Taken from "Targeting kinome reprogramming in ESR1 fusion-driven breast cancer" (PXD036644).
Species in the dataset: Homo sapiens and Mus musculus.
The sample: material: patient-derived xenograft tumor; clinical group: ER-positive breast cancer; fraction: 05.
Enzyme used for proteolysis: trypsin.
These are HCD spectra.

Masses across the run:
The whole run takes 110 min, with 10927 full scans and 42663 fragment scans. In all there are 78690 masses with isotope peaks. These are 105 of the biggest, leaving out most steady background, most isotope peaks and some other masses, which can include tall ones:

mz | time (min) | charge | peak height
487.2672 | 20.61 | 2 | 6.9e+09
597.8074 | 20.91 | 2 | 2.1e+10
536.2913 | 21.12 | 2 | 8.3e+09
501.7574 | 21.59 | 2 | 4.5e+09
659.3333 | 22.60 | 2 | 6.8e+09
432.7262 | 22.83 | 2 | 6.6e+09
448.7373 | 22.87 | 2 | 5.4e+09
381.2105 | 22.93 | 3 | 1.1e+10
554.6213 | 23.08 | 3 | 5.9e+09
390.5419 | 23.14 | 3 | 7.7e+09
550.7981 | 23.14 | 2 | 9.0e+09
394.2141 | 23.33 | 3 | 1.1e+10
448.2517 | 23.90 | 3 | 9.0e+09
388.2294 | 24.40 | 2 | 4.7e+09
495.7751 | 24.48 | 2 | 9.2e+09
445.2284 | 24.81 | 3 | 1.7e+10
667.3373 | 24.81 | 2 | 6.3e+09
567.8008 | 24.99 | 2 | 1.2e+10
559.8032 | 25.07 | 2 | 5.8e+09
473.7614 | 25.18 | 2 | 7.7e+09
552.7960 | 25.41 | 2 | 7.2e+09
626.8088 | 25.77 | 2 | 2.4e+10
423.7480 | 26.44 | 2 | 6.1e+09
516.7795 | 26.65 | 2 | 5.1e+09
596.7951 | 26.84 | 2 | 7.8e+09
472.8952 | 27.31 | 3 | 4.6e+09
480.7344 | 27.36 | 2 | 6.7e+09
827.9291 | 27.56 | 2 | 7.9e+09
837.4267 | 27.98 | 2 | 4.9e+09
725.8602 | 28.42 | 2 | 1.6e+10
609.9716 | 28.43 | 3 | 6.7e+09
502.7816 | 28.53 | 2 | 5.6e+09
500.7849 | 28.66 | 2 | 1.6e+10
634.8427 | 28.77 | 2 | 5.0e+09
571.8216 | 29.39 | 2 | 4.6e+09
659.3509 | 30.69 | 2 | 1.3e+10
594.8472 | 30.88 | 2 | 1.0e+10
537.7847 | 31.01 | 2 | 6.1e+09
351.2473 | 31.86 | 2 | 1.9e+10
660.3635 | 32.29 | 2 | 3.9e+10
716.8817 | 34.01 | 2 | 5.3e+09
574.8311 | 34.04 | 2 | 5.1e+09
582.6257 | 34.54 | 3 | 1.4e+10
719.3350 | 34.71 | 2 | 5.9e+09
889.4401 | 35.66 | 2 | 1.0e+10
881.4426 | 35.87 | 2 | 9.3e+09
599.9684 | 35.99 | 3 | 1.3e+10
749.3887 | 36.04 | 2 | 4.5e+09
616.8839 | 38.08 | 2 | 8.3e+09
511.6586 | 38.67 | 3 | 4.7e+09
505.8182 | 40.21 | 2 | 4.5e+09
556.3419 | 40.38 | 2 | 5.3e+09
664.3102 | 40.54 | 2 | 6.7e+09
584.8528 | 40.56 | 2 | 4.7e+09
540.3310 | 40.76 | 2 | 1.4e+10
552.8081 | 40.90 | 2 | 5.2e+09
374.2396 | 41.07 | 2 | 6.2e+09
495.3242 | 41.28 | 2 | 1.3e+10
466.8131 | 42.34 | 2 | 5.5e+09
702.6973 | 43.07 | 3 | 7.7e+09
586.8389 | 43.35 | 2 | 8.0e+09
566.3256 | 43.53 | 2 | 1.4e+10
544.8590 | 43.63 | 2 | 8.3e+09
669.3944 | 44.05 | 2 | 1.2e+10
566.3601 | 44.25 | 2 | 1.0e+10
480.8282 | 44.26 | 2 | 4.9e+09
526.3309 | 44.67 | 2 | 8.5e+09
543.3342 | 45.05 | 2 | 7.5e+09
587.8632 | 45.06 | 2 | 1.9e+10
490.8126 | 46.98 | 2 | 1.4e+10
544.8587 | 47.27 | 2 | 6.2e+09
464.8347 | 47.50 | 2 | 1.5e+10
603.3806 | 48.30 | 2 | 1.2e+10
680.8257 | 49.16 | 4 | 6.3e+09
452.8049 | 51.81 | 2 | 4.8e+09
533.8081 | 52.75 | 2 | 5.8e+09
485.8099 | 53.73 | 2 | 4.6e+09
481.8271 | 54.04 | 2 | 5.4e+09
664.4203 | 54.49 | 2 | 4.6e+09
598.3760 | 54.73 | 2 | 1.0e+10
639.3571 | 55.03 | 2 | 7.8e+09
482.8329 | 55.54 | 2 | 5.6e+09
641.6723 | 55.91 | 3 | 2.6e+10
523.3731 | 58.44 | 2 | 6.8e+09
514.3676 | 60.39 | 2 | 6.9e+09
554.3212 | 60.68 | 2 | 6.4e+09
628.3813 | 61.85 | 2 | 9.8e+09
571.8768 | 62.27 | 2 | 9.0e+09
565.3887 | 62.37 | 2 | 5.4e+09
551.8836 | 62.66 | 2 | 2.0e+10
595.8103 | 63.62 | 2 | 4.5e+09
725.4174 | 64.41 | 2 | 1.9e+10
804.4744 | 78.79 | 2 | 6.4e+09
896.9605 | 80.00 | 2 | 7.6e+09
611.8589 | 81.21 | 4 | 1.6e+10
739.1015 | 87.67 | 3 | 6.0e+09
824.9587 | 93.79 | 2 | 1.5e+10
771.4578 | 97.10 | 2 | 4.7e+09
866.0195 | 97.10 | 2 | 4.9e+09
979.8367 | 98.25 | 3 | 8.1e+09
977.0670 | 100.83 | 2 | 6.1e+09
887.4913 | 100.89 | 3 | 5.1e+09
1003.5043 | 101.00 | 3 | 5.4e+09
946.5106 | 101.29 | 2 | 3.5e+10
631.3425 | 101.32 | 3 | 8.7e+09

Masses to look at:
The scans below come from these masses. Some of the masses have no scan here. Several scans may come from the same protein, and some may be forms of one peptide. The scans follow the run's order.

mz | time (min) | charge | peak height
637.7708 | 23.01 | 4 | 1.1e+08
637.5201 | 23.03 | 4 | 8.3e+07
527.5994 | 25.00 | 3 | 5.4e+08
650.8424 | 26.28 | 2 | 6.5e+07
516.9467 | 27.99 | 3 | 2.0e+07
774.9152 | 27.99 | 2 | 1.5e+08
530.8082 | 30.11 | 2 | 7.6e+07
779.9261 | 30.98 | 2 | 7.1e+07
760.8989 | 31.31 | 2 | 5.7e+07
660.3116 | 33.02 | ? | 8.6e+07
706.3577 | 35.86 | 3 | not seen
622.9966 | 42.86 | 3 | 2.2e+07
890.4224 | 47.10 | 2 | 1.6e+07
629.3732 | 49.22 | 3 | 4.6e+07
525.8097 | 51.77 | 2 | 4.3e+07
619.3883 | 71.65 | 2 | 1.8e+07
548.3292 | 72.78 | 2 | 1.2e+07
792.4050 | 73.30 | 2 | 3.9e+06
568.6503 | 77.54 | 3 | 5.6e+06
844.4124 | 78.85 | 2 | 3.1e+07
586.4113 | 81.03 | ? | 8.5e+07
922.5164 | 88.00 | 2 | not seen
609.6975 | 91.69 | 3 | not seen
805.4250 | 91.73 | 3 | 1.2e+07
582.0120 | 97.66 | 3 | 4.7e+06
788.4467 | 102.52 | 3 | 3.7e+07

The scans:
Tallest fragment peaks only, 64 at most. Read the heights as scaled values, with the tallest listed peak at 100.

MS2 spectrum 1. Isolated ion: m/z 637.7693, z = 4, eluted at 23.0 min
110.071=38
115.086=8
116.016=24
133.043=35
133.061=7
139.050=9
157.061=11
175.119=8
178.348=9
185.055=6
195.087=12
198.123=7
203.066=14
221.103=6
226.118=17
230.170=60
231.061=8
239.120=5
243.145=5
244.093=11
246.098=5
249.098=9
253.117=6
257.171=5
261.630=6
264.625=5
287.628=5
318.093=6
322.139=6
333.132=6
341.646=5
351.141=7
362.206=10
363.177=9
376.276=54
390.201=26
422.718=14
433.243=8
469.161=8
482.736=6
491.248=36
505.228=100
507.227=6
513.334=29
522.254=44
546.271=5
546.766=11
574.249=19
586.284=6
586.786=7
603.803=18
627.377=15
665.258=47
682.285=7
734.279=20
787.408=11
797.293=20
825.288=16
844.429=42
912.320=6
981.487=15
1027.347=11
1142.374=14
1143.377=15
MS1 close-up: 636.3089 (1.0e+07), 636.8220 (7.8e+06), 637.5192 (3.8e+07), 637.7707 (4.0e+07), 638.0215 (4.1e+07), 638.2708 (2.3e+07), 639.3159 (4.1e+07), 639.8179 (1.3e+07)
Candidate: (tmt)-C(cam)DC(cam)C(cam)SDDQAPQHGC(cam)NHK(tmt) isolated at M+1 - almost certain, 98%
From: Isoform 13 of Myomegalin (PDE4DIP, Q5VU43-13) (or a close relative)
Peak labels: {"376.28": "y1", "513.33": "y2", "257.17": "y2 2+", "627.38": "y3", "787.41": "y4", "844.43": "y5", "422.72": "y5 2+", "981.49": "y6", "491.25": "y6 2+", "603.80": "y8 2+", "390.20": "b1", "505.23": "b2", "665.26": "b3", "825.29": "b4", "912.32": "b5", "1027.35": "b6", "1142.37": "b7", "482.74": "y6-NH3 2+", "546.77": "y7-NH3 2+", "362.21": "a1", "797.29": "a4", "185.06": "internal SD-H2O", "195.09": "internal HG", "198.12": "internal PQ-CO", "203.07": "internal SD", "226.12": "internal PQ", "231.06": "internal DD", "244.09": "internal DQ", "318.09": "internal SDD", "363.18": "internal PQH", "469.16": "internal HGC(cam)N", "110.07": "imm. H", "133.04": "imm. C(cam)", "230.17": "whole tag", "1143.38": "b7 iso1"}

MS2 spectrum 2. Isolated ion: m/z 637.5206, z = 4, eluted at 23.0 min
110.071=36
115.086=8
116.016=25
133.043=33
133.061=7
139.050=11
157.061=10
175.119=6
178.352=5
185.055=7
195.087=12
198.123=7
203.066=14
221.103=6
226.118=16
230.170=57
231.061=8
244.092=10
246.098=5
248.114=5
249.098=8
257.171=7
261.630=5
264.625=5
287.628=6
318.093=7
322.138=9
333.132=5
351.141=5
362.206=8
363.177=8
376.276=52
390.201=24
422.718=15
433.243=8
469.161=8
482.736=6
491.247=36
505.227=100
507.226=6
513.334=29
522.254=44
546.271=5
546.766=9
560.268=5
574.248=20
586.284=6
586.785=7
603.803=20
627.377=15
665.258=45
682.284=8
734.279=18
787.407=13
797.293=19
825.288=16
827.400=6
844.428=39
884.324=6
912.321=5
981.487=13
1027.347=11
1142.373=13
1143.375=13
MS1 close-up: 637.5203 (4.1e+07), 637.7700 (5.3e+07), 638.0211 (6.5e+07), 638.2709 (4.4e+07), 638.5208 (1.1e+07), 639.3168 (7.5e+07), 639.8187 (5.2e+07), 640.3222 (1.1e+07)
Candidate: (tmt)-C(cam)DC(cam)C(cam)SDDQAPQHGC(cam)NHK(tmt) - almost certain, 99%
From: Isoform 13 of Myomegalin (PDE4DIP, Q5VU43-13) (or a close relative)
Peak labels: {"376.28": "y1", "513.33": "y2", "257.17": "y2 2+", "627.38": "y3", "787.41": "y4", "844.43": "y5", "422.72": "y5 2+", "981.49": "y6", "491.25": "y6 2+", "603.80": "y8 2+", "390.20": "b1", "505.23": "b2", "665.26": "b3", "825.29": "b4", "912.32": "b5", "1027.35": "b6", "1142.37": "b7", "827.40": "y5-NH3", "482.74": "y6-NH3 2+", "546.77": "y7-NH3 2+", "362.21": "a1", "797.29": "a4", "884.32": "a5", "185.06": "internal SD-H2O", "195.09": "internal HG", "198.12": "internal PQ-CO", "203.07": "internal SD", "226.12": "internal PQ", "231.06": "internal DD", "244.09": "internal DQ", "318.09": "internal SDD", "363.18": "internal PQH", "469.16": "internal HGC(cam)N", "110.07": "imm. H", "133.04": "imm. C(cam)", "230.17": "whole tag", "1143.38": "b7 iso1"}

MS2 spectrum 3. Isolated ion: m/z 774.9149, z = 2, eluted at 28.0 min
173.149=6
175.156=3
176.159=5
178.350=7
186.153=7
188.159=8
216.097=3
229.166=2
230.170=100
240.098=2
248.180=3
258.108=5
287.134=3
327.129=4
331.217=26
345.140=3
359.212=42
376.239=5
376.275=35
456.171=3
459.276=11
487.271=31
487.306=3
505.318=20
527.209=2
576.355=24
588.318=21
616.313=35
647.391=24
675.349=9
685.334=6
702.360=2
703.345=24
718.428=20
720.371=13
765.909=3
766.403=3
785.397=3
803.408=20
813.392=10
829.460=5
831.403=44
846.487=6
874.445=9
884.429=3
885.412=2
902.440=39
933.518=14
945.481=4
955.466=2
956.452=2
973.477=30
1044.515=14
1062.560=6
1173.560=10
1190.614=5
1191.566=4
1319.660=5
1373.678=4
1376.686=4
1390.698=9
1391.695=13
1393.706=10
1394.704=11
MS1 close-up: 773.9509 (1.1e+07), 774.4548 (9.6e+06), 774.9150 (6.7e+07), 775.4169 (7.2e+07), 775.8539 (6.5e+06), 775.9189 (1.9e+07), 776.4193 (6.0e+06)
Candidate: (tmt)-EQESQAAAEK(tmt) - almost certain, 99%
From: Isoform 13 of Myomegalin (PDE4DIP, Q5VU43-13) (or a close relative)
Peak labels: {"376.28": "y1", "505.32": "y2", "576.36": "y3", "647.39": "y4", "718.43": "y5", "846.49": "y6", "933.52": "y7", "1062.56": "y8", "1190.61": "y9", "359.21": "b1", "487.27": "b2", "616.31": "b3", "703.35": "b4", "831.40": "b5", "902.44": "b6", "973.48": "b7", "1044.52": "b8", "1173.56": "b9", "487.31": "y2-H2O", "829.46": "y6-NH3", "685.33": "b4-H2O", "813.39": "b5-H2O", "884.43": "b6-H2O", "885.41": "b6-NH3", "955.47": "b7-H2O", "956.45": "b7-NH3", "331.22": "a1", "459.28": "a2", "588.32": "a3", "675.35": "a4", "803.41": "a5", "874.45": "a6", "945.48": "a7", "765.91": "p-H2O 2+", "766.40": "p-NH3 2+", "216.10": "internal SQ", "240.10": "internal QE-H2O", "258.11": "internal QE", "287.13": "internal SQA", "327.13": "internal QES-H2O", "345.14": "internal QES", "230.17": "whole tag"}

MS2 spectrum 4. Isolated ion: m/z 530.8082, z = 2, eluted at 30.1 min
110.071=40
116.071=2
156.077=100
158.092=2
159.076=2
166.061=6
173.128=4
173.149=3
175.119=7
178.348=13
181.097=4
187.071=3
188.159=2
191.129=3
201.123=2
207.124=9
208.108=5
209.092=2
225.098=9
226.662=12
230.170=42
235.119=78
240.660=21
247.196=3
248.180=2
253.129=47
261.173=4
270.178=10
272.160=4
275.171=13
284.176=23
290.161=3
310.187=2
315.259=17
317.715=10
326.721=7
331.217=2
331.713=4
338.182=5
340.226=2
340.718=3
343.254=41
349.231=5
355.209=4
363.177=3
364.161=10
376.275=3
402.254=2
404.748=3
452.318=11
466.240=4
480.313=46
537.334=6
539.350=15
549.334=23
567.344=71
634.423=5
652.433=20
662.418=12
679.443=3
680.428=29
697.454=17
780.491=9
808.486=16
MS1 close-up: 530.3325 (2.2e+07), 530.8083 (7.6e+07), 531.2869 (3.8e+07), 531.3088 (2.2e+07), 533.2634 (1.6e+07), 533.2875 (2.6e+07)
Candidate: (tmt)-LHSLQPH - highly likely, 95%
From: Cytoplasmic dynein 1 heavy chain 1 (DYNC1H1, Q14204)
Peak labels: {"156.08": "y1", "253.13": "y2", "343.25": "b1", "480.31": "b2", "567.34": "b3", "680.43": "b4", "340.72": "b4 2+", "808.49": "b5", "404.75": "b5 2+", "235.12": "y2-H2O", "363.18": "y3-H2O", "364.16": "y3-NH3", "549.33": "b3-H2O", "662.42": "b4-H2O", "331.71": "b4-H2O 2+", "315.26": "a1", "452.32": "a2", "539.35": "a3", "652.43": "a4", "780.49": "a5", "173.13": "internal SL-CO", "201.12": "internal SL", "225.10": "internal HS", "338.18": "internal HSL", "466.24": "internal HSLQ", "110.07": "imm. H", "230.17": "whole tag"}

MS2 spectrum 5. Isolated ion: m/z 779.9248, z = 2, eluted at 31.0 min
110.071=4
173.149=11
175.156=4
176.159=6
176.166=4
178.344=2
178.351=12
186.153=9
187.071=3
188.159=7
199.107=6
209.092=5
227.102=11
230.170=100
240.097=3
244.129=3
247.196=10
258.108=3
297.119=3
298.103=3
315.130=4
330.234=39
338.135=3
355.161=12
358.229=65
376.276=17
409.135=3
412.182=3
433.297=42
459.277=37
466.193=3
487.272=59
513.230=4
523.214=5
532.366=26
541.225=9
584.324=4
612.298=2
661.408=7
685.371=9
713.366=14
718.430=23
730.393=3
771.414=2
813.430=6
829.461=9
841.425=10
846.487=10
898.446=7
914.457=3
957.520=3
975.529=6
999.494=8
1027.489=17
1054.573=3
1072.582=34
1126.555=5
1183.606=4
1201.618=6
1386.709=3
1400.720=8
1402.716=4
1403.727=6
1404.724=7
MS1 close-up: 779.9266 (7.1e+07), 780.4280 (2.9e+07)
Candidate: (tmt)-QEPEQGEVGK(tmt) - almost certain, 99%
From: Solute carrier family 38 member 10 (SLC38A10, Q9HBR0)
Peak labels: {"376.28": "y1", "433.30": "y2", "532.37": "y3", "661.41": "y4", "718.43": "y5", "846.49": "y6", "975.53": "y7", "1072.58": "y8", "1201.62": "y9", "358.23": "b1", "487.27": "b2", "584.32": "b3", "713.37": "b4", "841.43": "b5", "898.45": "b6", "1027.49": "b7", "1126.56": "b8", "829.46": "y6-NH3", "957.52": "y7-H2O", "1054.57": "y8-H2O", "1183.61": "y9-H2O", "330.23": "a1", "459.28": "a2", "685.37": "a4", "813.43": "a5", "999.49": "a7", "771.41": "p-NH3 2+", "187.07": "internal GE", "199.11": "internal EP-CO", "209.09": "internal EP-H2O", "227.10": "internal EP", "240.10": "internal EQ-H2O", "258.11": "internal EQ", "297.12": "internal EQG-H2O", "315.13": "internal EQG", "355.16": "internal PEQ", "412.18": "internal PEQG", "541.23": "internal PEQGE", "230.17": "whole tag"}

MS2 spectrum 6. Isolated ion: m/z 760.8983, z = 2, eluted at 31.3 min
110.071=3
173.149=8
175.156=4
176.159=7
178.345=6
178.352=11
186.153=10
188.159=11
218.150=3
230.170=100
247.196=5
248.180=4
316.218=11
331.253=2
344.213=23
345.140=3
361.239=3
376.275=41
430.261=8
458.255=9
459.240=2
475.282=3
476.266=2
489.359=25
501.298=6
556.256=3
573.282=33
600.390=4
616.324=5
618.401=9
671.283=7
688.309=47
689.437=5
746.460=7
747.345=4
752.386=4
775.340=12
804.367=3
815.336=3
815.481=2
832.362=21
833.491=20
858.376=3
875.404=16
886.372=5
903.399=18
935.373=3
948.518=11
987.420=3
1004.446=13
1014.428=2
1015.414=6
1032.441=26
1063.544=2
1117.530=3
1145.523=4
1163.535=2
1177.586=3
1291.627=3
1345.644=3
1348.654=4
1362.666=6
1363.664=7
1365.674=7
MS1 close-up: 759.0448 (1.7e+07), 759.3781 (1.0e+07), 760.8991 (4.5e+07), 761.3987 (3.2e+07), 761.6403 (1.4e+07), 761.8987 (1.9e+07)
Candidate: (tmt)-NNDDSGAEIK(tmt) - almost certain, 99%
From: Isoform 13 of Myomegalin (PDE4DIP, Q5VU43-13) (or a close relative)
Peak labels: {"376.28": "y1", "489.36": "y2", "618.40": "y3", "689.44": "y4", "746.46": "y5", "833.49": "y6", "948.52": "y7", "1063.54": "y8", "1177.59": "y9", "344.21": "b1", "458.26": "b2", "573.28": "b3", "688.31": "b4", "775.34": "b5", "832.36": "b6", "903.40": "b7", "1032.44": "b8", "1145.52": "b9", "600.39": "y3-H2O", "815.48": "y6-H2O", "556.26": "b3-NH3", "671.28": "b4-NH3", "815.34": "b6-NH3", "886.37": "b7-NH3", "1014.43": "b8-H2O", "1015.41": "b8-NH3", "316.22": "a1", "430.26": "a2", "747.35": "a5", "804.37": "a6", "875.40": "a7", "1004.45": "a8", "1117.53": "a9", "752.39": "p-NH3 2+", "345.14": "internal SGAE", "230.17": "whole tag"}

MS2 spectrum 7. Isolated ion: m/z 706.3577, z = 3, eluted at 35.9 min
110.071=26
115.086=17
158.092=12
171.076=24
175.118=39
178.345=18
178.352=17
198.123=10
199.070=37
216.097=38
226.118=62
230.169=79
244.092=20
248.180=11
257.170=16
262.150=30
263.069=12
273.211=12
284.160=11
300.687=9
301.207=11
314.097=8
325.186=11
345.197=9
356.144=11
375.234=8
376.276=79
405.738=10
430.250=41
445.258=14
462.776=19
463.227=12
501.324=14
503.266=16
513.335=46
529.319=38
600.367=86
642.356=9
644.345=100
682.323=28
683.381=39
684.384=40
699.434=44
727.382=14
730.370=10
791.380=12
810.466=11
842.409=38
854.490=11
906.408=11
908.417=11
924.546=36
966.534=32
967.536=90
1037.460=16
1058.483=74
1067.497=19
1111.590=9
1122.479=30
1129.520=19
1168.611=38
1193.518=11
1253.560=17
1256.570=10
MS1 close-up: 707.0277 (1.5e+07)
Candidate: (tmt)-AEVDM(ox)DTDAPQVSHK(tmt) - almost certain, 99%
From: Cytoplasmic dynein 1 heavy chain 1 (DYNC1H1, Q14204)
Peak labels: {"376.28": "y1", "513.34": "y2", "257.17": "y2 2+", "600.37": "y3", "300.69": "y3 2+", "699.43": "y4", "924.55": "y6", "462.78": "y6 2+", "301.21": "b1", "430.25": "b2", "529.32": "b3", "644.35": "b4", "791.38": "b5", "906.41": "b6", "1122.48": "b8", "1193.52": "b9", "810.47": "y5-NH3", "405.74": "y5-NH3 2+", "727.38": "b5-CH4SO", "842.41": "b6-CH4SO", "1058.48": "b8-CH4SO", "1129.52": "b9-CH4SO", "273.21": "a1", "501.32": "a3", "325.19": "internal PQV", "110.07": "imm. H", "230.17": "whole tag"}

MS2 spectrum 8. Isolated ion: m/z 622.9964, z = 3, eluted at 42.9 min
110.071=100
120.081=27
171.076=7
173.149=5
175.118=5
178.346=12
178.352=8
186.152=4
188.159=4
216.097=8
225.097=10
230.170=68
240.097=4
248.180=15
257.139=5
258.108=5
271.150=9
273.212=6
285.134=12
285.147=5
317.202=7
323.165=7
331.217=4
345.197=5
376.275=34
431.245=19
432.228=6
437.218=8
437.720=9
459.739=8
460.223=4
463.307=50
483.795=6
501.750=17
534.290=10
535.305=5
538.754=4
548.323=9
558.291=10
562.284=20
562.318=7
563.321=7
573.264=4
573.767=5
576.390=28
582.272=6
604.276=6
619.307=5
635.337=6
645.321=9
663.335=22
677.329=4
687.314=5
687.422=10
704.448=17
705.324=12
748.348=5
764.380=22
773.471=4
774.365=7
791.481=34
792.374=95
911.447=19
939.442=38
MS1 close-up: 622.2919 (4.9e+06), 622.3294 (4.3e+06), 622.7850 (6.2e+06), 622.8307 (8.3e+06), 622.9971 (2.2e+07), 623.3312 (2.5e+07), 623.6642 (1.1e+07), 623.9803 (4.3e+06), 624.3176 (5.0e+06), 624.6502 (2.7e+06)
Candidate: (tmt)-SNMTEFHSQISK(tmt) - almost certain, 99%
From: Cytoplasmic dynein 1 heavy chain 1 (DYNC1H1, Q14204)
Peak labels: {"376.28": "y1", "463.31": "y2", "576.39": "y3", "704.45": "y4", "791.48": "y5", "317.20": "b1", "431.25": "b2", "562.28": "b3", "663.34": "b4", "792.37": "b5", "939.44": "b6", "538.75": "b7 2+", "582.27": "b8 2+", "687.42": "y4-NH3", "773.47": "y5-H2O", "645.32": "b4-H2O", "774.37": "b5-H2O", "573.26": "b8-H2O 2+", "534.29": "a3", "635.34": "a4", "764.38": "a5", "911.45": "a6", "216.10": "internal SQ", "225.10": "internal HS", "257.14": "internal FH-CO", "285.13": "internal FH", "110.07": "imm. H", "120.08": "imm. F", "230.17": "whole tag", "573.77": "b8-H2O 2+ iso1"}

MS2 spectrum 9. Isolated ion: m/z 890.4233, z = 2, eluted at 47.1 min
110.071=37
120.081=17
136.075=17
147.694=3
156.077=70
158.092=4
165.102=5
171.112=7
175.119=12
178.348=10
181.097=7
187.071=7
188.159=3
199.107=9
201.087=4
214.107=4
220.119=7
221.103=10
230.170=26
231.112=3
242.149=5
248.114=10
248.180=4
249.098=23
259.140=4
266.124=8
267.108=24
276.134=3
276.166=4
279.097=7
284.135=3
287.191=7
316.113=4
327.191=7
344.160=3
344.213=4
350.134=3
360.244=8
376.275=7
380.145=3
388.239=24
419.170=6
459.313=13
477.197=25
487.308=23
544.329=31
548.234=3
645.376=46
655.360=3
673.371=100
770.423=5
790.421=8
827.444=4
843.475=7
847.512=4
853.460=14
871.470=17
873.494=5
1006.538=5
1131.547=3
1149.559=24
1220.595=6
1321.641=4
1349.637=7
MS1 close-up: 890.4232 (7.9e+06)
Candidate: (tmt)-GTVGEPTYDAEFQH - almost certain, 99%
From: Cytoplasmic dynein 1 heavy chain 1 (DYNC1H1, Q14204)
Peak labels: {"156.08": "y1", "284.14": "y2", "287.19": "b1", "388.24": "b2", "487.31": "b3", "544.33": "b4", "673.37": "b5", "770.42": "b6", "871.47": "b7", "1149.56": "b9", "1220.60": "b10", "1349.64": "b11", "266.12": "y2-H2O", "267.11": "y2-NH3", "655.36": "b5-H2O", "853.46": "b7-H2O", "1131.55": "b9-H2O", "360.24": "a2", "459.31": "a3", "645.38": "a5", "843.48": "a7", "1321.64": "a11", "171.11": "internal PT-CO", "181.10": "internal PT-H2O", "187.07": "internal GE", "199.11": "internal PT", "201.09": "internal AE", "276.13": "internal FQ", "279.10": "internal YD", "316.11": "internal DAE", "350.13": "internal YDA", "380.15": "internal TYD", "477.20": "internal PTYD", "548.23": "internal PTYDA", "110.07": "imm. H", "120.08": "imm. F", "136.08": "imm. Y", "230.17": "whole tag"}

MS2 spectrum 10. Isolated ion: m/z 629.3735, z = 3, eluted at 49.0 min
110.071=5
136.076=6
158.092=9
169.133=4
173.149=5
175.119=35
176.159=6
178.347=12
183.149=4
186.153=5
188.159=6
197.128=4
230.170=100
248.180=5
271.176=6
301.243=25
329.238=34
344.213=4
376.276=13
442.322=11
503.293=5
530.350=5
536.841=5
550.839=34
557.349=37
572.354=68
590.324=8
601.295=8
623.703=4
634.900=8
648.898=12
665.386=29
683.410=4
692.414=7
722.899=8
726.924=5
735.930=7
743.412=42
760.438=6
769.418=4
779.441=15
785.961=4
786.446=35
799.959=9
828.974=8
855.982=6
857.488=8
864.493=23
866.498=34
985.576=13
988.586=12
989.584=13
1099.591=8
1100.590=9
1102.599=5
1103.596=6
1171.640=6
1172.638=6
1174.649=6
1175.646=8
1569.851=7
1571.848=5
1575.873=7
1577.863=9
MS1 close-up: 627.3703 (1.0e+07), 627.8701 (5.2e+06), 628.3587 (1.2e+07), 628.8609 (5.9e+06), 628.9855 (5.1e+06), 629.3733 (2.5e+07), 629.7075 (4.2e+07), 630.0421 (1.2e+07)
Candidate: (tmt)-VIDADK(tmt)PVSSQLR - almost certain, 99%
From: Cytoplasmic dynein 1 heavy chain 1 (DYNC1H1, Q14204)
Peak labels: {"175.12": "y1", "503.29": "y4", "590.32": "y5", "786.45": "y7", "572.35": "y8 2+", "665.39": "y10 2+", "722.90": "y11 2+", "779.44": "y12 2+", "329.24": "b1", "442.32": "b2", "557.35": "b3", "743.41": "b5", "550.84": "b6 2+", "648.90": "b8 2+", "692.41": "b9 2+", "735.93": "b10 2+", "799.96": "b11 2+", "158.09": "y1-NH3", "271.18": "y2-NH3", "769.42": "y7-NH3", "683.41": "b9-H2O 2+", "726.92": "b10-H2O 2+", "301.24": "a1", "623.70": "p-NH3 3+", "169.13": "internal PV-CO", "197.13": "internal PV", "230.17": "whole tag"}

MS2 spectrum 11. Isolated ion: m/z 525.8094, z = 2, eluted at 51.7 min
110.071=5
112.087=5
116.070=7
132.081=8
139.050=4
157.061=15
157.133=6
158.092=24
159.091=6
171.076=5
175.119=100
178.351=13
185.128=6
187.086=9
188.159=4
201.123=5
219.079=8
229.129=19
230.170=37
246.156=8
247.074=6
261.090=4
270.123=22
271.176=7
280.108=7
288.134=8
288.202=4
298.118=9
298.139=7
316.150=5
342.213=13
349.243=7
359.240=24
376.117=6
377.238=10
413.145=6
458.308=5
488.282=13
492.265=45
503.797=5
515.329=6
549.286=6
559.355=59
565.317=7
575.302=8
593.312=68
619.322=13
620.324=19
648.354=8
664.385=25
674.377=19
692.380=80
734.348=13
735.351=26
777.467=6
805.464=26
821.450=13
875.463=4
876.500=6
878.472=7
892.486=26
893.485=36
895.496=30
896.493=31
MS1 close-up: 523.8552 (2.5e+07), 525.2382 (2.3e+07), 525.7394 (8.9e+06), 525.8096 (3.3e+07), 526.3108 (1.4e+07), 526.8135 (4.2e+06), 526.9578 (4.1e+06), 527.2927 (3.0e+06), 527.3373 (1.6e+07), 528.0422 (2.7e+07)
Candidate: (tmt)-FDTVIAR - almost certain, 99%
From: Isoform 13 of Myomegalin (PDE4DIP, Q5VU43-13) (or a close relative)
Peak labels: {"175.12": "y1", "246.16": "y2", "359.24": "y3", "458.31": "y4", "559.36": "y5", "674.38": "y6", "377.24": "b1", "492.27": "b2", "593.31": "b3", "692.38": "b4", "805.46": "b5", "876.50": "b6", "158.09": "y1-NH3", "229.13": "y2-NH3", "342.21": "y3-NH3", "271.18": "y5-H2O 2+", "575.30": "b3-H2O", "349.24": "a1", "565.32": "a3", "664.39": "a4", "777.47": "a5", "157.13": "internal IA-CO", "185.13": "internal IA", "201.12": "internal TV", "298.14": "internal DTV-H2O", "316.15": "internal DTV", "112.09": "imm. R-NH3", "230.17": "whole tag"}

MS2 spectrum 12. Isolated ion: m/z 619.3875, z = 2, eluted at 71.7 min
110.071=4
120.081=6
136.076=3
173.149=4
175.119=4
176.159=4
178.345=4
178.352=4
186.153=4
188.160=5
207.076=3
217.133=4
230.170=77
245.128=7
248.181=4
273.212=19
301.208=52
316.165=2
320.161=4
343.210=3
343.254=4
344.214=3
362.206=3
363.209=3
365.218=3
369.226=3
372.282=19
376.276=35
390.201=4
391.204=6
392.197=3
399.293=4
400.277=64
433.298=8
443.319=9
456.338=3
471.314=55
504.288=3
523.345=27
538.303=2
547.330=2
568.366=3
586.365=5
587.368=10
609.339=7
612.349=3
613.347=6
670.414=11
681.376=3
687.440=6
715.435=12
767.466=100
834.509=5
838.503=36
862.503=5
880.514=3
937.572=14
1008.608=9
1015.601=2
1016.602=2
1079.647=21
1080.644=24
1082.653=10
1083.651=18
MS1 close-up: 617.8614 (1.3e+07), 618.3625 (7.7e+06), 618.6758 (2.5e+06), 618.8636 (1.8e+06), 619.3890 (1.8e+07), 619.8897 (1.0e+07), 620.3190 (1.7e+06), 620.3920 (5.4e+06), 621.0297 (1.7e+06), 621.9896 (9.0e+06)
Candidate: (tmt)-AVAPFFK(tmt) - almost certain, 99%
From: Cytoplasmic dynein 1 heavy chain 1 (DYNC1H1, Q14204)
Peak labels: {"376.28": "y1", "523.35": "y2", "670.41": "y3", "767.47": "y4", "838.50": "y5", "937.57": "y6", "301.21": "b1", "400.28": "b2", "471.31": "b3", "568.37": "b4", "715.44": "b5", "862.50": "b6", "273.21": "a1", "372.28": "a2", "443.32": "a3", "687.44": "a5", "834.51": "a6", "217.13": "internal PF-CO", "245.13": "internal PF", "316.17": "internal APF", "392.20": "internal PFF", "120.08": "imm. F", "230.17": "whole tag"}

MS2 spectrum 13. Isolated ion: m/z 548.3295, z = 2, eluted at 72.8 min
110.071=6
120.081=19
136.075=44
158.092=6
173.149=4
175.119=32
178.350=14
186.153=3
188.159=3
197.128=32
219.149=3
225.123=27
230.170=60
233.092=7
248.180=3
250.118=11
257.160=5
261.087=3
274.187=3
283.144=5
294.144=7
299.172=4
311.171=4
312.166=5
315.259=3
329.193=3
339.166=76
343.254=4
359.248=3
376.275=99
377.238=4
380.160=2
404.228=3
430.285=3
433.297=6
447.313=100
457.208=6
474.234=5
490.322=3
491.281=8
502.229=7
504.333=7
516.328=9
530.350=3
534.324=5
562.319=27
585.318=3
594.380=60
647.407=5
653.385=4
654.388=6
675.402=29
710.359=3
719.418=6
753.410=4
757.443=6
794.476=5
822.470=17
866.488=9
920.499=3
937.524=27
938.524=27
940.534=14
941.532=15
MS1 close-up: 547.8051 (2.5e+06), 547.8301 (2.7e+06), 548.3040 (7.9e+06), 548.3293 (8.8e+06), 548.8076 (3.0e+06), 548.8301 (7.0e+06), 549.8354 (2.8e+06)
Candidate: (tmt)-FNALFVR - almost certain, 99%
From: Cytoplasmic dynein 1 heavy chain 1 (DYNC1H1, Q14204)
Peak labels: {"175.12": "y1", "274.19": "y2", "719.42": "y6", "377.24": "b1", "491.28": "b2", "562.32": "b3", "675.40": "b4", "822.47": "b5", "158.09": "y1-NH3", "257.16": "y2-NH3", "404.23": "y3-NH3", "516.33": "y4-H2O", "534.32": "a3", "647.41": "a4", "794.48": "a5", "120.08": "imm. F", "230.17": "whole tag"}

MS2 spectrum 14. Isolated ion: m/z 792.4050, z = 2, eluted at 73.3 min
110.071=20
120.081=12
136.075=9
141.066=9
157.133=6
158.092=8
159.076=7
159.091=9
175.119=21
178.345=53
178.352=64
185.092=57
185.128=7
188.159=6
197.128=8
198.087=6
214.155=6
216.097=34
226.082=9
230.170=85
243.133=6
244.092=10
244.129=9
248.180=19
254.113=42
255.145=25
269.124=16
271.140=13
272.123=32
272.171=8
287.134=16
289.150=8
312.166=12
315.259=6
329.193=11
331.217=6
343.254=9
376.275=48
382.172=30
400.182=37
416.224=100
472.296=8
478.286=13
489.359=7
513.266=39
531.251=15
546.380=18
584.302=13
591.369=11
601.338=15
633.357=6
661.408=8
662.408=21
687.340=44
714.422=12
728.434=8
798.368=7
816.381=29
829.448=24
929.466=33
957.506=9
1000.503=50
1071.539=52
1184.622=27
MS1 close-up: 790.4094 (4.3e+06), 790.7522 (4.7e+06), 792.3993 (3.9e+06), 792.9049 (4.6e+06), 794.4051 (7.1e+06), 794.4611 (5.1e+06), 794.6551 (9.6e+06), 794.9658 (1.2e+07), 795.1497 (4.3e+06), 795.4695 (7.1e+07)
Candidate: (ac)-AASQLAALEGVDSGPR - almost certain, 99%
From: Protein FAM83E (FAM83E, Q2M2I3)
Peak labels: {"175.12": "y1", "272.17": "y2", "329.19": "y3", "416.22": "y4", "531.25": "y5", "687.34": "y7", "816.38": "y8", "929.47": "y9", "1000.50": "y10", "1071.54": "y11", "1184.62": "y12", "185.09": "b2", "272.12": "b3", "400.18": "b4", "513.27": "b5", "584.30": "b6", "158.09": "y1-NH3", "255.15": "y2-NH3", "312.17": "y3-NH3", "798.37": "y8-H2O", "254.11": "b3-H2O", "382.17": "b4-H2O", "244.13": "a3", "141.07": "internal AS-H2O", "157.13": "internal LA-CO", "159.08": "internal AS", "185.13": "internal LA", "198.09": "internal SQ-H2O", "216.10": "internal SQ", "243.13": "internal LE", "269.12": "internal ASQ-H2O", "287.13": "internal ASQ"}

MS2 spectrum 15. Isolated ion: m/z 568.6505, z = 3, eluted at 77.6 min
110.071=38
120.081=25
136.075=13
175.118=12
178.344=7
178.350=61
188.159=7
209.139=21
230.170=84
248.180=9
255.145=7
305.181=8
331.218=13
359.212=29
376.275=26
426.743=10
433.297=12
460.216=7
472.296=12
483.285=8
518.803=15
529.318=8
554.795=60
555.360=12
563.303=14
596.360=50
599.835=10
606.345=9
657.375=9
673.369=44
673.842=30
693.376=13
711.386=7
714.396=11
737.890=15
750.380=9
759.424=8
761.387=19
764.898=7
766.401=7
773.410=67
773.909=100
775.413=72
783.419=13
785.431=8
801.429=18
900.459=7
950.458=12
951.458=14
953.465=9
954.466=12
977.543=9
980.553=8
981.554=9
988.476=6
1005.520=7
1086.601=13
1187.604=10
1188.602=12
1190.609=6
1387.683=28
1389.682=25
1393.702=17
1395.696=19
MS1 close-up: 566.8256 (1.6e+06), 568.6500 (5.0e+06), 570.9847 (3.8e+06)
Candidate: (tmt)-EFGPVVIDYGK(tmt) with a sodium ion in place of a proton (+21.982 Da) (unlocalised) - highly likely, 90%
From: Cytoplasmic dynein 1 heavy chain 1 (DYNC1H1, Q14204)
Peak labels: {"376.28": "y1", "433.30": "y2", "596.36": "y3", "599.84": "y9 2+", "673.37": "y10 2+", "359.21": "b1", "563.30": "b3", "759.42": "b5", "331.22": "a1", "120.08": "imm. F", "136.08": "imm. Y", "230.17": "whole tag"}

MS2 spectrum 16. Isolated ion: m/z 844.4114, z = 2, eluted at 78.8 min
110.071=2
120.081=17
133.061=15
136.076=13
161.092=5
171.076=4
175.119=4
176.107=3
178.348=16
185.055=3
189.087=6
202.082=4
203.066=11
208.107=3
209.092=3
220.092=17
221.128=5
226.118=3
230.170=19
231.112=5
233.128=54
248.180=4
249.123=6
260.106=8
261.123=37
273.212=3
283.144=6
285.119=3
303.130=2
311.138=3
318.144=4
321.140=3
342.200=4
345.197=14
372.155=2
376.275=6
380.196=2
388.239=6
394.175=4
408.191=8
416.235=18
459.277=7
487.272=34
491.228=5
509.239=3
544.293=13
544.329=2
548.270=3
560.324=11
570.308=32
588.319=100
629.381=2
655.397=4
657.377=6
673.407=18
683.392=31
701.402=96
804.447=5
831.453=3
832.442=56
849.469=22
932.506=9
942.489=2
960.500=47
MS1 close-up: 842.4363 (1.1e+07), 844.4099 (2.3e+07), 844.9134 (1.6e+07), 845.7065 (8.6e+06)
Candidate: (tmt)-DAATIMQPYFTSN - almost certain, 99%
From: Cytoplasmic dynein 1 heavy chain 1 (DYNC1H1, Q14204)
Peak labels: {"133.06": "y1", "220.09": "y2", "321.14": "y3", "345.20": "b1", "416.24": "b2", "487.27": "b3", "588.32": "b4", "701.40": "b5", "832.44": "b6", "960.50": "b7", "202.08": "y2-H2O", "203.07": "y2-NH3", "303.13": "y3-H2O", "570.31": "b4-H2O", "683.39": "b5-H2O", "942.49": "b7-H2O", "388.24": "a2", "459.28": "a3", "560.32": "a4", "673.41": "a5", "804.45": "a6", "932.51": "a7", "161.09": "internal TS-CO", "171.08": "internal TS-H2O", "189.09": "internal TS", "221.13": "internal FT-CO", "226.12": "internal QP", "231.11": "internal FT-H2O", "233.13": "internal PY-CO", "249.12": "internal FT", "260.11": "internal MQ", "261.12": "internal PY", "283.14": "internal YF-CO", "311.14": "internal YF", "408.19": "internal PYF", "509.24": "internal PYFT", "120.08": "imm. F", "136.08": "imm. Y", "230.17": "whole tag"}

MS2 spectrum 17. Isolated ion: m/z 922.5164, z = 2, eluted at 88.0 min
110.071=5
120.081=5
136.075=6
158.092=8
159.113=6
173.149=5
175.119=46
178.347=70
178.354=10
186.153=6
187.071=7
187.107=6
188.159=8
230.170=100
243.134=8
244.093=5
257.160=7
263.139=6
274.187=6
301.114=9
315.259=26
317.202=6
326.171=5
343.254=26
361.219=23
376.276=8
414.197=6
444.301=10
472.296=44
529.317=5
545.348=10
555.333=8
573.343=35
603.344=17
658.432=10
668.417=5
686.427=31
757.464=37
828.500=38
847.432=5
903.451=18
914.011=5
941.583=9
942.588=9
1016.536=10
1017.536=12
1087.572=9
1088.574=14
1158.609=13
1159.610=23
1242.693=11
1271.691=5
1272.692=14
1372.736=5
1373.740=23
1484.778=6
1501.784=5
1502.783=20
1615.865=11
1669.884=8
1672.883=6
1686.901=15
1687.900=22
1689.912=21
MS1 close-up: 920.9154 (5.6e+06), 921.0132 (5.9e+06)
Candidate: (tmt)-LETLAAIGGGELESVR - almost certain, 99%
From: Isoform 13 of Myomegalin (PDE4DIP, Q5VU43-13)
Peak labels: {"175.12": "y1", "274.19": "y2", "361.22": "y3", "603.34": "y5", "903.45": "y9", "1016.54": "y10", "1087.57": "y11", "1158.61": "y12", "1271.69": "y13", "1372.74": "y14", "1501.78": "y15", "343.25": "b1", "472.30": "b2", "573.34": "b3", "686.43": "b4", "757.46": "b5", "828.50": "b6", "941.58": "b7", "158.09": "y1-NH3", "257.16": "y2-NH3", "555.33": "b3-H2O", "668.42": "b4-H2O", "315.26": "a1", "444.30": "a2", "545.35": "a3", "658.43": "a4", "914.01": "p-NH3 2+", "159.11": "internal SV-CO", "187.07": "internal GE", "187.11": "internal SV", "243.13": "internal EL", "244.09": "internal GGE", "301.11": "internal GGGE", "230.17": "whole tag", "942.59": "b7 iso1", "1017.54": "y10 iso1"}

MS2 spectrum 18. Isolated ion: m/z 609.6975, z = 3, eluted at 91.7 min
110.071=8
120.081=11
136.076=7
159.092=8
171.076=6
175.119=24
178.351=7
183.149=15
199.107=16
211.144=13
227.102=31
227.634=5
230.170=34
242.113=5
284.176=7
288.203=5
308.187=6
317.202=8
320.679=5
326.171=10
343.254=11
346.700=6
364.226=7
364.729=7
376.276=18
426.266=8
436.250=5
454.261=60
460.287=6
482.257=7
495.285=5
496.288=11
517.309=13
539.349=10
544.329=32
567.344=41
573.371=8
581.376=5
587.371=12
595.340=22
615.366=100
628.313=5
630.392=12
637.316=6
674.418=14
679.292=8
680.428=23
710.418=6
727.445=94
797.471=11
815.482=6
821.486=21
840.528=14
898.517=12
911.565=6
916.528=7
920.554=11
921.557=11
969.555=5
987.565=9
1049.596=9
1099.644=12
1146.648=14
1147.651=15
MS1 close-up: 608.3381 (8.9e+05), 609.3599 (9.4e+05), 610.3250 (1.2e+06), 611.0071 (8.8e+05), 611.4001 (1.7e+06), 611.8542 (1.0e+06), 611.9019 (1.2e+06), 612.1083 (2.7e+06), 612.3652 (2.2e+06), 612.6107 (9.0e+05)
Candidate: (tmt)-LSNAISTALPLTQLR - almost certain, 99%
From: Cytoplasmic dynein 1 heavy chain 1 (DYNC1H1, Q14204)
Peak labels: {"175.12": "y1", "288.20": "y2", "517.31": "y4", "630.39": "y5", "727.45": "y6", "364.23": "y6 2+", "840.53": "y7", "911.57": "y8", "1099.64": "y10", "343.25": "b1", "544.33": "b3", "615.37": "b4", "815.48": "b6", "916.53": "b7", "987.57": "b8", "710.42": "y6-NH3", "797.47": "b6-H2O", "898.52": "b7-H2O", "969.56": "b8-H2O", "587.37": "a4", "183.15": "internal LP-CO", "211.14": "internal LP", "230.17": "whole tag"}

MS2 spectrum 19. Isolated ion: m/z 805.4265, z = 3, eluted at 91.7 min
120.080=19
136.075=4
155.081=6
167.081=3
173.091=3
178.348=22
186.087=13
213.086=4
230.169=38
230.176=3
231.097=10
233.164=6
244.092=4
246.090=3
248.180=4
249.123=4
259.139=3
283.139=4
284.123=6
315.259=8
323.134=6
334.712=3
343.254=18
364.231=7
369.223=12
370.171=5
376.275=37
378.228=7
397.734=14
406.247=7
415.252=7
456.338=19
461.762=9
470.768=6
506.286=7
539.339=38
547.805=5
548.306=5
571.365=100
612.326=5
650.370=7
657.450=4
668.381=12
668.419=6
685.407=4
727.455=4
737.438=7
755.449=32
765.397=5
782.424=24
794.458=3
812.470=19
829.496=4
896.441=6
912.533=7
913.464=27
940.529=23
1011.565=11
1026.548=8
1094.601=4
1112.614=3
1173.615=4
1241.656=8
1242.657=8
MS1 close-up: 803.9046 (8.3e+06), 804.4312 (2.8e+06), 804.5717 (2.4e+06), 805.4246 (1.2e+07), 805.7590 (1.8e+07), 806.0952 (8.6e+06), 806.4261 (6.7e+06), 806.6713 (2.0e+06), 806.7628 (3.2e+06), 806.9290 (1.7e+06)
Candidate: (tmt)-IIDPSGQATEFIMNEYK(tmt) - almost certain, 99%
From: Cytoplasmic dynein 1 heavy chain 1 (DYNC1H1, Q14204)
Peak labels: {"376.28": "y1", "539.34": "y2", "668.38": "y3", "782.42": "y4", "913.46": "y5", "1026.55": "y6", "1173.62": "y7", "343.25": "b1", "456.34": "b2", "571.37": "b3", "668.42": "b4", "755.45": "b5", "812.47": "b6", "940.53": "b7", "1011.57": "b8", "1112.61": "b9", "1241.66": "b10", "650.37": "y3-H2O", "765.40": "y4-NH3", "896.44": "y5-NH3", "737.44": "b5-H2O", "794.46": "b6-H2O", "1094.60": "b9-H2O", "315.26": "a1", "727.46": "a5", "912.53": "a7", "155.08": "internal AT-H2O", "173.09": "internal AT", "186.09": "internal GQ", "213.09": "internal DP", "231.10": "internal TE", "244.09": "internal NE", "246.09": "internal MN", "370.17": "internal PSGQ", "120.08": "imm. F", "136.08": "imm. Y", "230.17": "whole tag", "1242.66": "b10 iso1"}

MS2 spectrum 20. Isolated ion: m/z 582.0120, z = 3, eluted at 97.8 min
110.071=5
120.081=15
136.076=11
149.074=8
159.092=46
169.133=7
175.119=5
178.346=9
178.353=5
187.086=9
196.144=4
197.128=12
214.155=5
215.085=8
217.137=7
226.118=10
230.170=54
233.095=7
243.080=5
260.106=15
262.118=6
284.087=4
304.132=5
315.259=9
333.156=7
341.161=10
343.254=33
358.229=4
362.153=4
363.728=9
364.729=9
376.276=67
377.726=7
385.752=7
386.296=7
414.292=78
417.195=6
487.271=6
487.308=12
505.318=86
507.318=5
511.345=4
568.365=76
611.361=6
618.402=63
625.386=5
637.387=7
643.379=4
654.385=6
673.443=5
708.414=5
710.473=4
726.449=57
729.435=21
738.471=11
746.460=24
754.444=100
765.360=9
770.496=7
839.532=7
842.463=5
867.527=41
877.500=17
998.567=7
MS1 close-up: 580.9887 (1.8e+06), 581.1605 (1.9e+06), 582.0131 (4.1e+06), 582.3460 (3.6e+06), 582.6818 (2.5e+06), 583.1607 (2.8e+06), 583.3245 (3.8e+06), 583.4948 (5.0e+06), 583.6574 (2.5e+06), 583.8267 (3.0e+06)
Candidate: (tmt)-LAPGWLMQLEK(tmt) - almost certain, 99%
From: Cytoplasmic dynein 1 heavy chain 1 (DYNC1H1, Q14204)
Peak labels: {"376.28": "y1", "505.32": "y2", "618.40": "y3", "746.46": "y4", "877.50": "y5", "343.25": "b1", "414.29": "b2", "511.35": "b3", "568.37": "b4", "754.44": "b5", "867.53": "b6", "998.57": "b7", "487.31": "y2-H2O", "729.44": "y4-NH3", "364.73": "y4-H2O 2+", "315.26": "a1", "386.30": "a2", "726.45": "a5", "839.53": "a6", "226.12": "internal APG", "260.11": "internal MQ", "341.16": "internal PGW", "159.09": "imm. W", "230.17": "whole tag"}

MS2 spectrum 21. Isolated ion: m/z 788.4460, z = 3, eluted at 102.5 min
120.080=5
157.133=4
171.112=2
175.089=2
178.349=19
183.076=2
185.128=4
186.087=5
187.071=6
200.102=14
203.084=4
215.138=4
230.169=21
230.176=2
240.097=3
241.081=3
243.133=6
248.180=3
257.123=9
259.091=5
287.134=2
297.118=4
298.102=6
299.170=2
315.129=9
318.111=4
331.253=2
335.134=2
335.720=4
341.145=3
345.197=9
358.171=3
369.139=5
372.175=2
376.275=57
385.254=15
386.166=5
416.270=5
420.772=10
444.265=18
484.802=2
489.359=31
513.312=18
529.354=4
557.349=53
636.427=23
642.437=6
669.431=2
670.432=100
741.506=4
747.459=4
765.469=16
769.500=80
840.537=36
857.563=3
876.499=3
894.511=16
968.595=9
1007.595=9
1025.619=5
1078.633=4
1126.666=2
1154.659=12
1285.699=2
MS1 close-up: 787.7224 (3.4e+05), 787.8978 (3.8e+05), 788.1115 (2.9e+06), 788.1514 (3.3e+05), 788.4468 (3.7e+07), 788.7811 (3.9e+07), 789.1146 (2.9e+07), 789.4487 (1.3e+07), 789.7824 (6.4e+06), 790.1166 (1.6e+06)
Candidate: (tmt)-DVLLVAQGEMALEEFLK(tmt) - almost certain, 99%
From: Cytoplasmic dynein 1 heavy chain 1 (DYNC1H1, Q14204)
Peak labels: {"376.28": "y1", "489.36": "y2", "636.43": "y3", "765.47": "y4", "894.51": "y5", "1007.60": "y6", "1078.63": "y7", "345.20": "b1", "444.27": "b2", "557.35": "b3", "670.43": "b4", "769.50": "b5", "840.54": "b6", "968.60": "b7", "1025.62": "b8", "1154.66": "b9", "1285.70": "b10", "747.46": "y4-H2O", "876.50": "y5-H2O", "416.27": "a2", "529.35": "a3", "642.44": "a4", "741.51": "a5", "1126.67": "a9", "157.13": "internal AL-CO", "171.11": "internal VA", "175.09": "internal MA-CO", "185.13": "internal AL", "186.09": "internal QG", "187.07": "internal GE", "200.10": "internal AQ", "203.08": "internal MA", "215.14": "internal LE-CO", "241.08": "internal EE-H2O", "243.13": "internal LE", "257.12": "internal AQG", "259.09": "internal EE", "297.12": "internal QGE-H2O", "299.17": "internal VAQ", "315.13": "internal QGE", "318.11": "internal GEM", "372.18": "internal LEE", "386.17": "internal AQGE", "120.08": "imm. F", "230.17": "whole tag"}

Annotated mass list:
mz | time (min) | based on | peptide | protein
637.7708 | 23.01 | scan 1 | (tmt)-C(cam)DC(cam)C(cam)SDDQAPQHGC(cam)NHK(tmt) isolated at M+1 | PDE4DIP (or a close relative)
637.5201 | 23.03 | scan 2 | (tmt)-C(cam)DC(cam)C(cam)SDDQAPQHGC(cam)NHK(tmt) | PDE4DIP (or a close relative)
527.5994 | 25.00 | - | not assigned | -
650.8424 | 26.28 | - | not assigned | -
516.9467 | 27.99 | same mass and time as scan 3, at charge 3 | (tmt)-EQESQAAAEK(tmt) | PDE4DIP (or a close relative)
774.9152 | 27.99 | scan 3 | (tmt)-EQESQAAAEK(tmt) | PDE4DIP (or a close relative)
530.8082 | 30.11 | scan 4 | (tmt)-LHSLQPH | DYNC1H1
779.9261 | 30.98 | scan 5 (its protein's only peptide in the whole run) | (tmt)-QEPEQGEVGK(tmt) | SLC38A10 (rests on one peptide)
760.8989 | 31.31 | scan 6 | (tmt)-NNDDSGAEIK(tmt) | PDE4DIP (or a close relative)
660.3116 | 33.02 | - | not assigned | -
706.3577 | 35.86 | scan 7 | (tmt)-AEVDM(ox)DTDAPQVSHK(tmt) | DYNC1H1
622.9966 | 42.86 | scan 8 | (tmt)-SNMTEFHSQISK(tmt) | DYNC1H1
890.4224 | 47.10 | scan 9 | (tmt)-GTVGEPTYDAEFQH | DYNC1H1
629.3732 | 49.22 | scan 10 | (tmt)-VIDADK(tmt)PVSSQLR | DYNC1H1
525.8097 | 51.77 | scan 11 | (tmt)-FDTVIAR | PDE4DIP (or a close relative)
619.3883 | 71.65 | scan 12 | (tmt)-AVAPFFK(tmt) | DYNC1H1
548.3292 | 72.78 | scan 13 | (tmt)-FNALFVR | DYNC1H1
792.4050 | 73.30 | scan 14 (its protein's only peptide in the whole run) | (ac)-AASQLAALEGVDSGPR | FAM83E (rests on one peptide)
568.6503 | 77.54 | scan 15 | (tmt)-EFGPVVIDYGK(tmt) with a sodium ion in place of a proton (+21.982 Da); the site is not settled | DYNC1H1
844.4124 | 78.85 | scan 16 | (tmt)-DAATIMQPYFTSN | DYNC1H1
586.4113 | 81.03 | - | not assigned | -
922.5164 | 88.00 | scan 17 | (tmt)-LETLAAIGGGELESVR | PDE4DIP
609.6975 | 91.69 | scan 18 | (tmt)-LSNAISTALPLTQLR | DYNC1H1
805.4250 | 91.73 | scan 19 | (tmt)-IIDPSGQATEFIMNEYK(tmt) | DYNC1H1
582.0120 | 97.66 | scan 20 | (tmt)-LAPGWLMQLEK(tmt) | DYNC1H1
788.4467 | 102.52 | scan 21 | (tmt)-DVLLVAQGEMALEEFLK(tmt) | DYNC1H1

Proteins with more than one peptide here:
- Scans 1, 2, 3, 6, 11 and 17: 5 peptides of Isoform 13 of Myomegalin (PDE4DIP, Q5VU43-13). These scans cover residues 64-70, 100-109, 271-287, 819-828 and 1094-1109 of its 1116 residues. 4 of the peptides could also come from a close relative.
- Scans 4, 7, 8, 9, 10, 12, 13, 15, 16, 18, 19, 20 and 21: 13 peptides of Cytoplasmic dynein 1 heavy chain 1 (DYNC1H1, Q14204). These scans cover residues 124-136, 156-162, 588-594, 934-948, 1101-1111, 1137-1148, 1448-1464, 2418-2430, 3589-3605, 3894-3907, 4101-4111, 4113-4119 and 4577-4591 of its 4646 residues.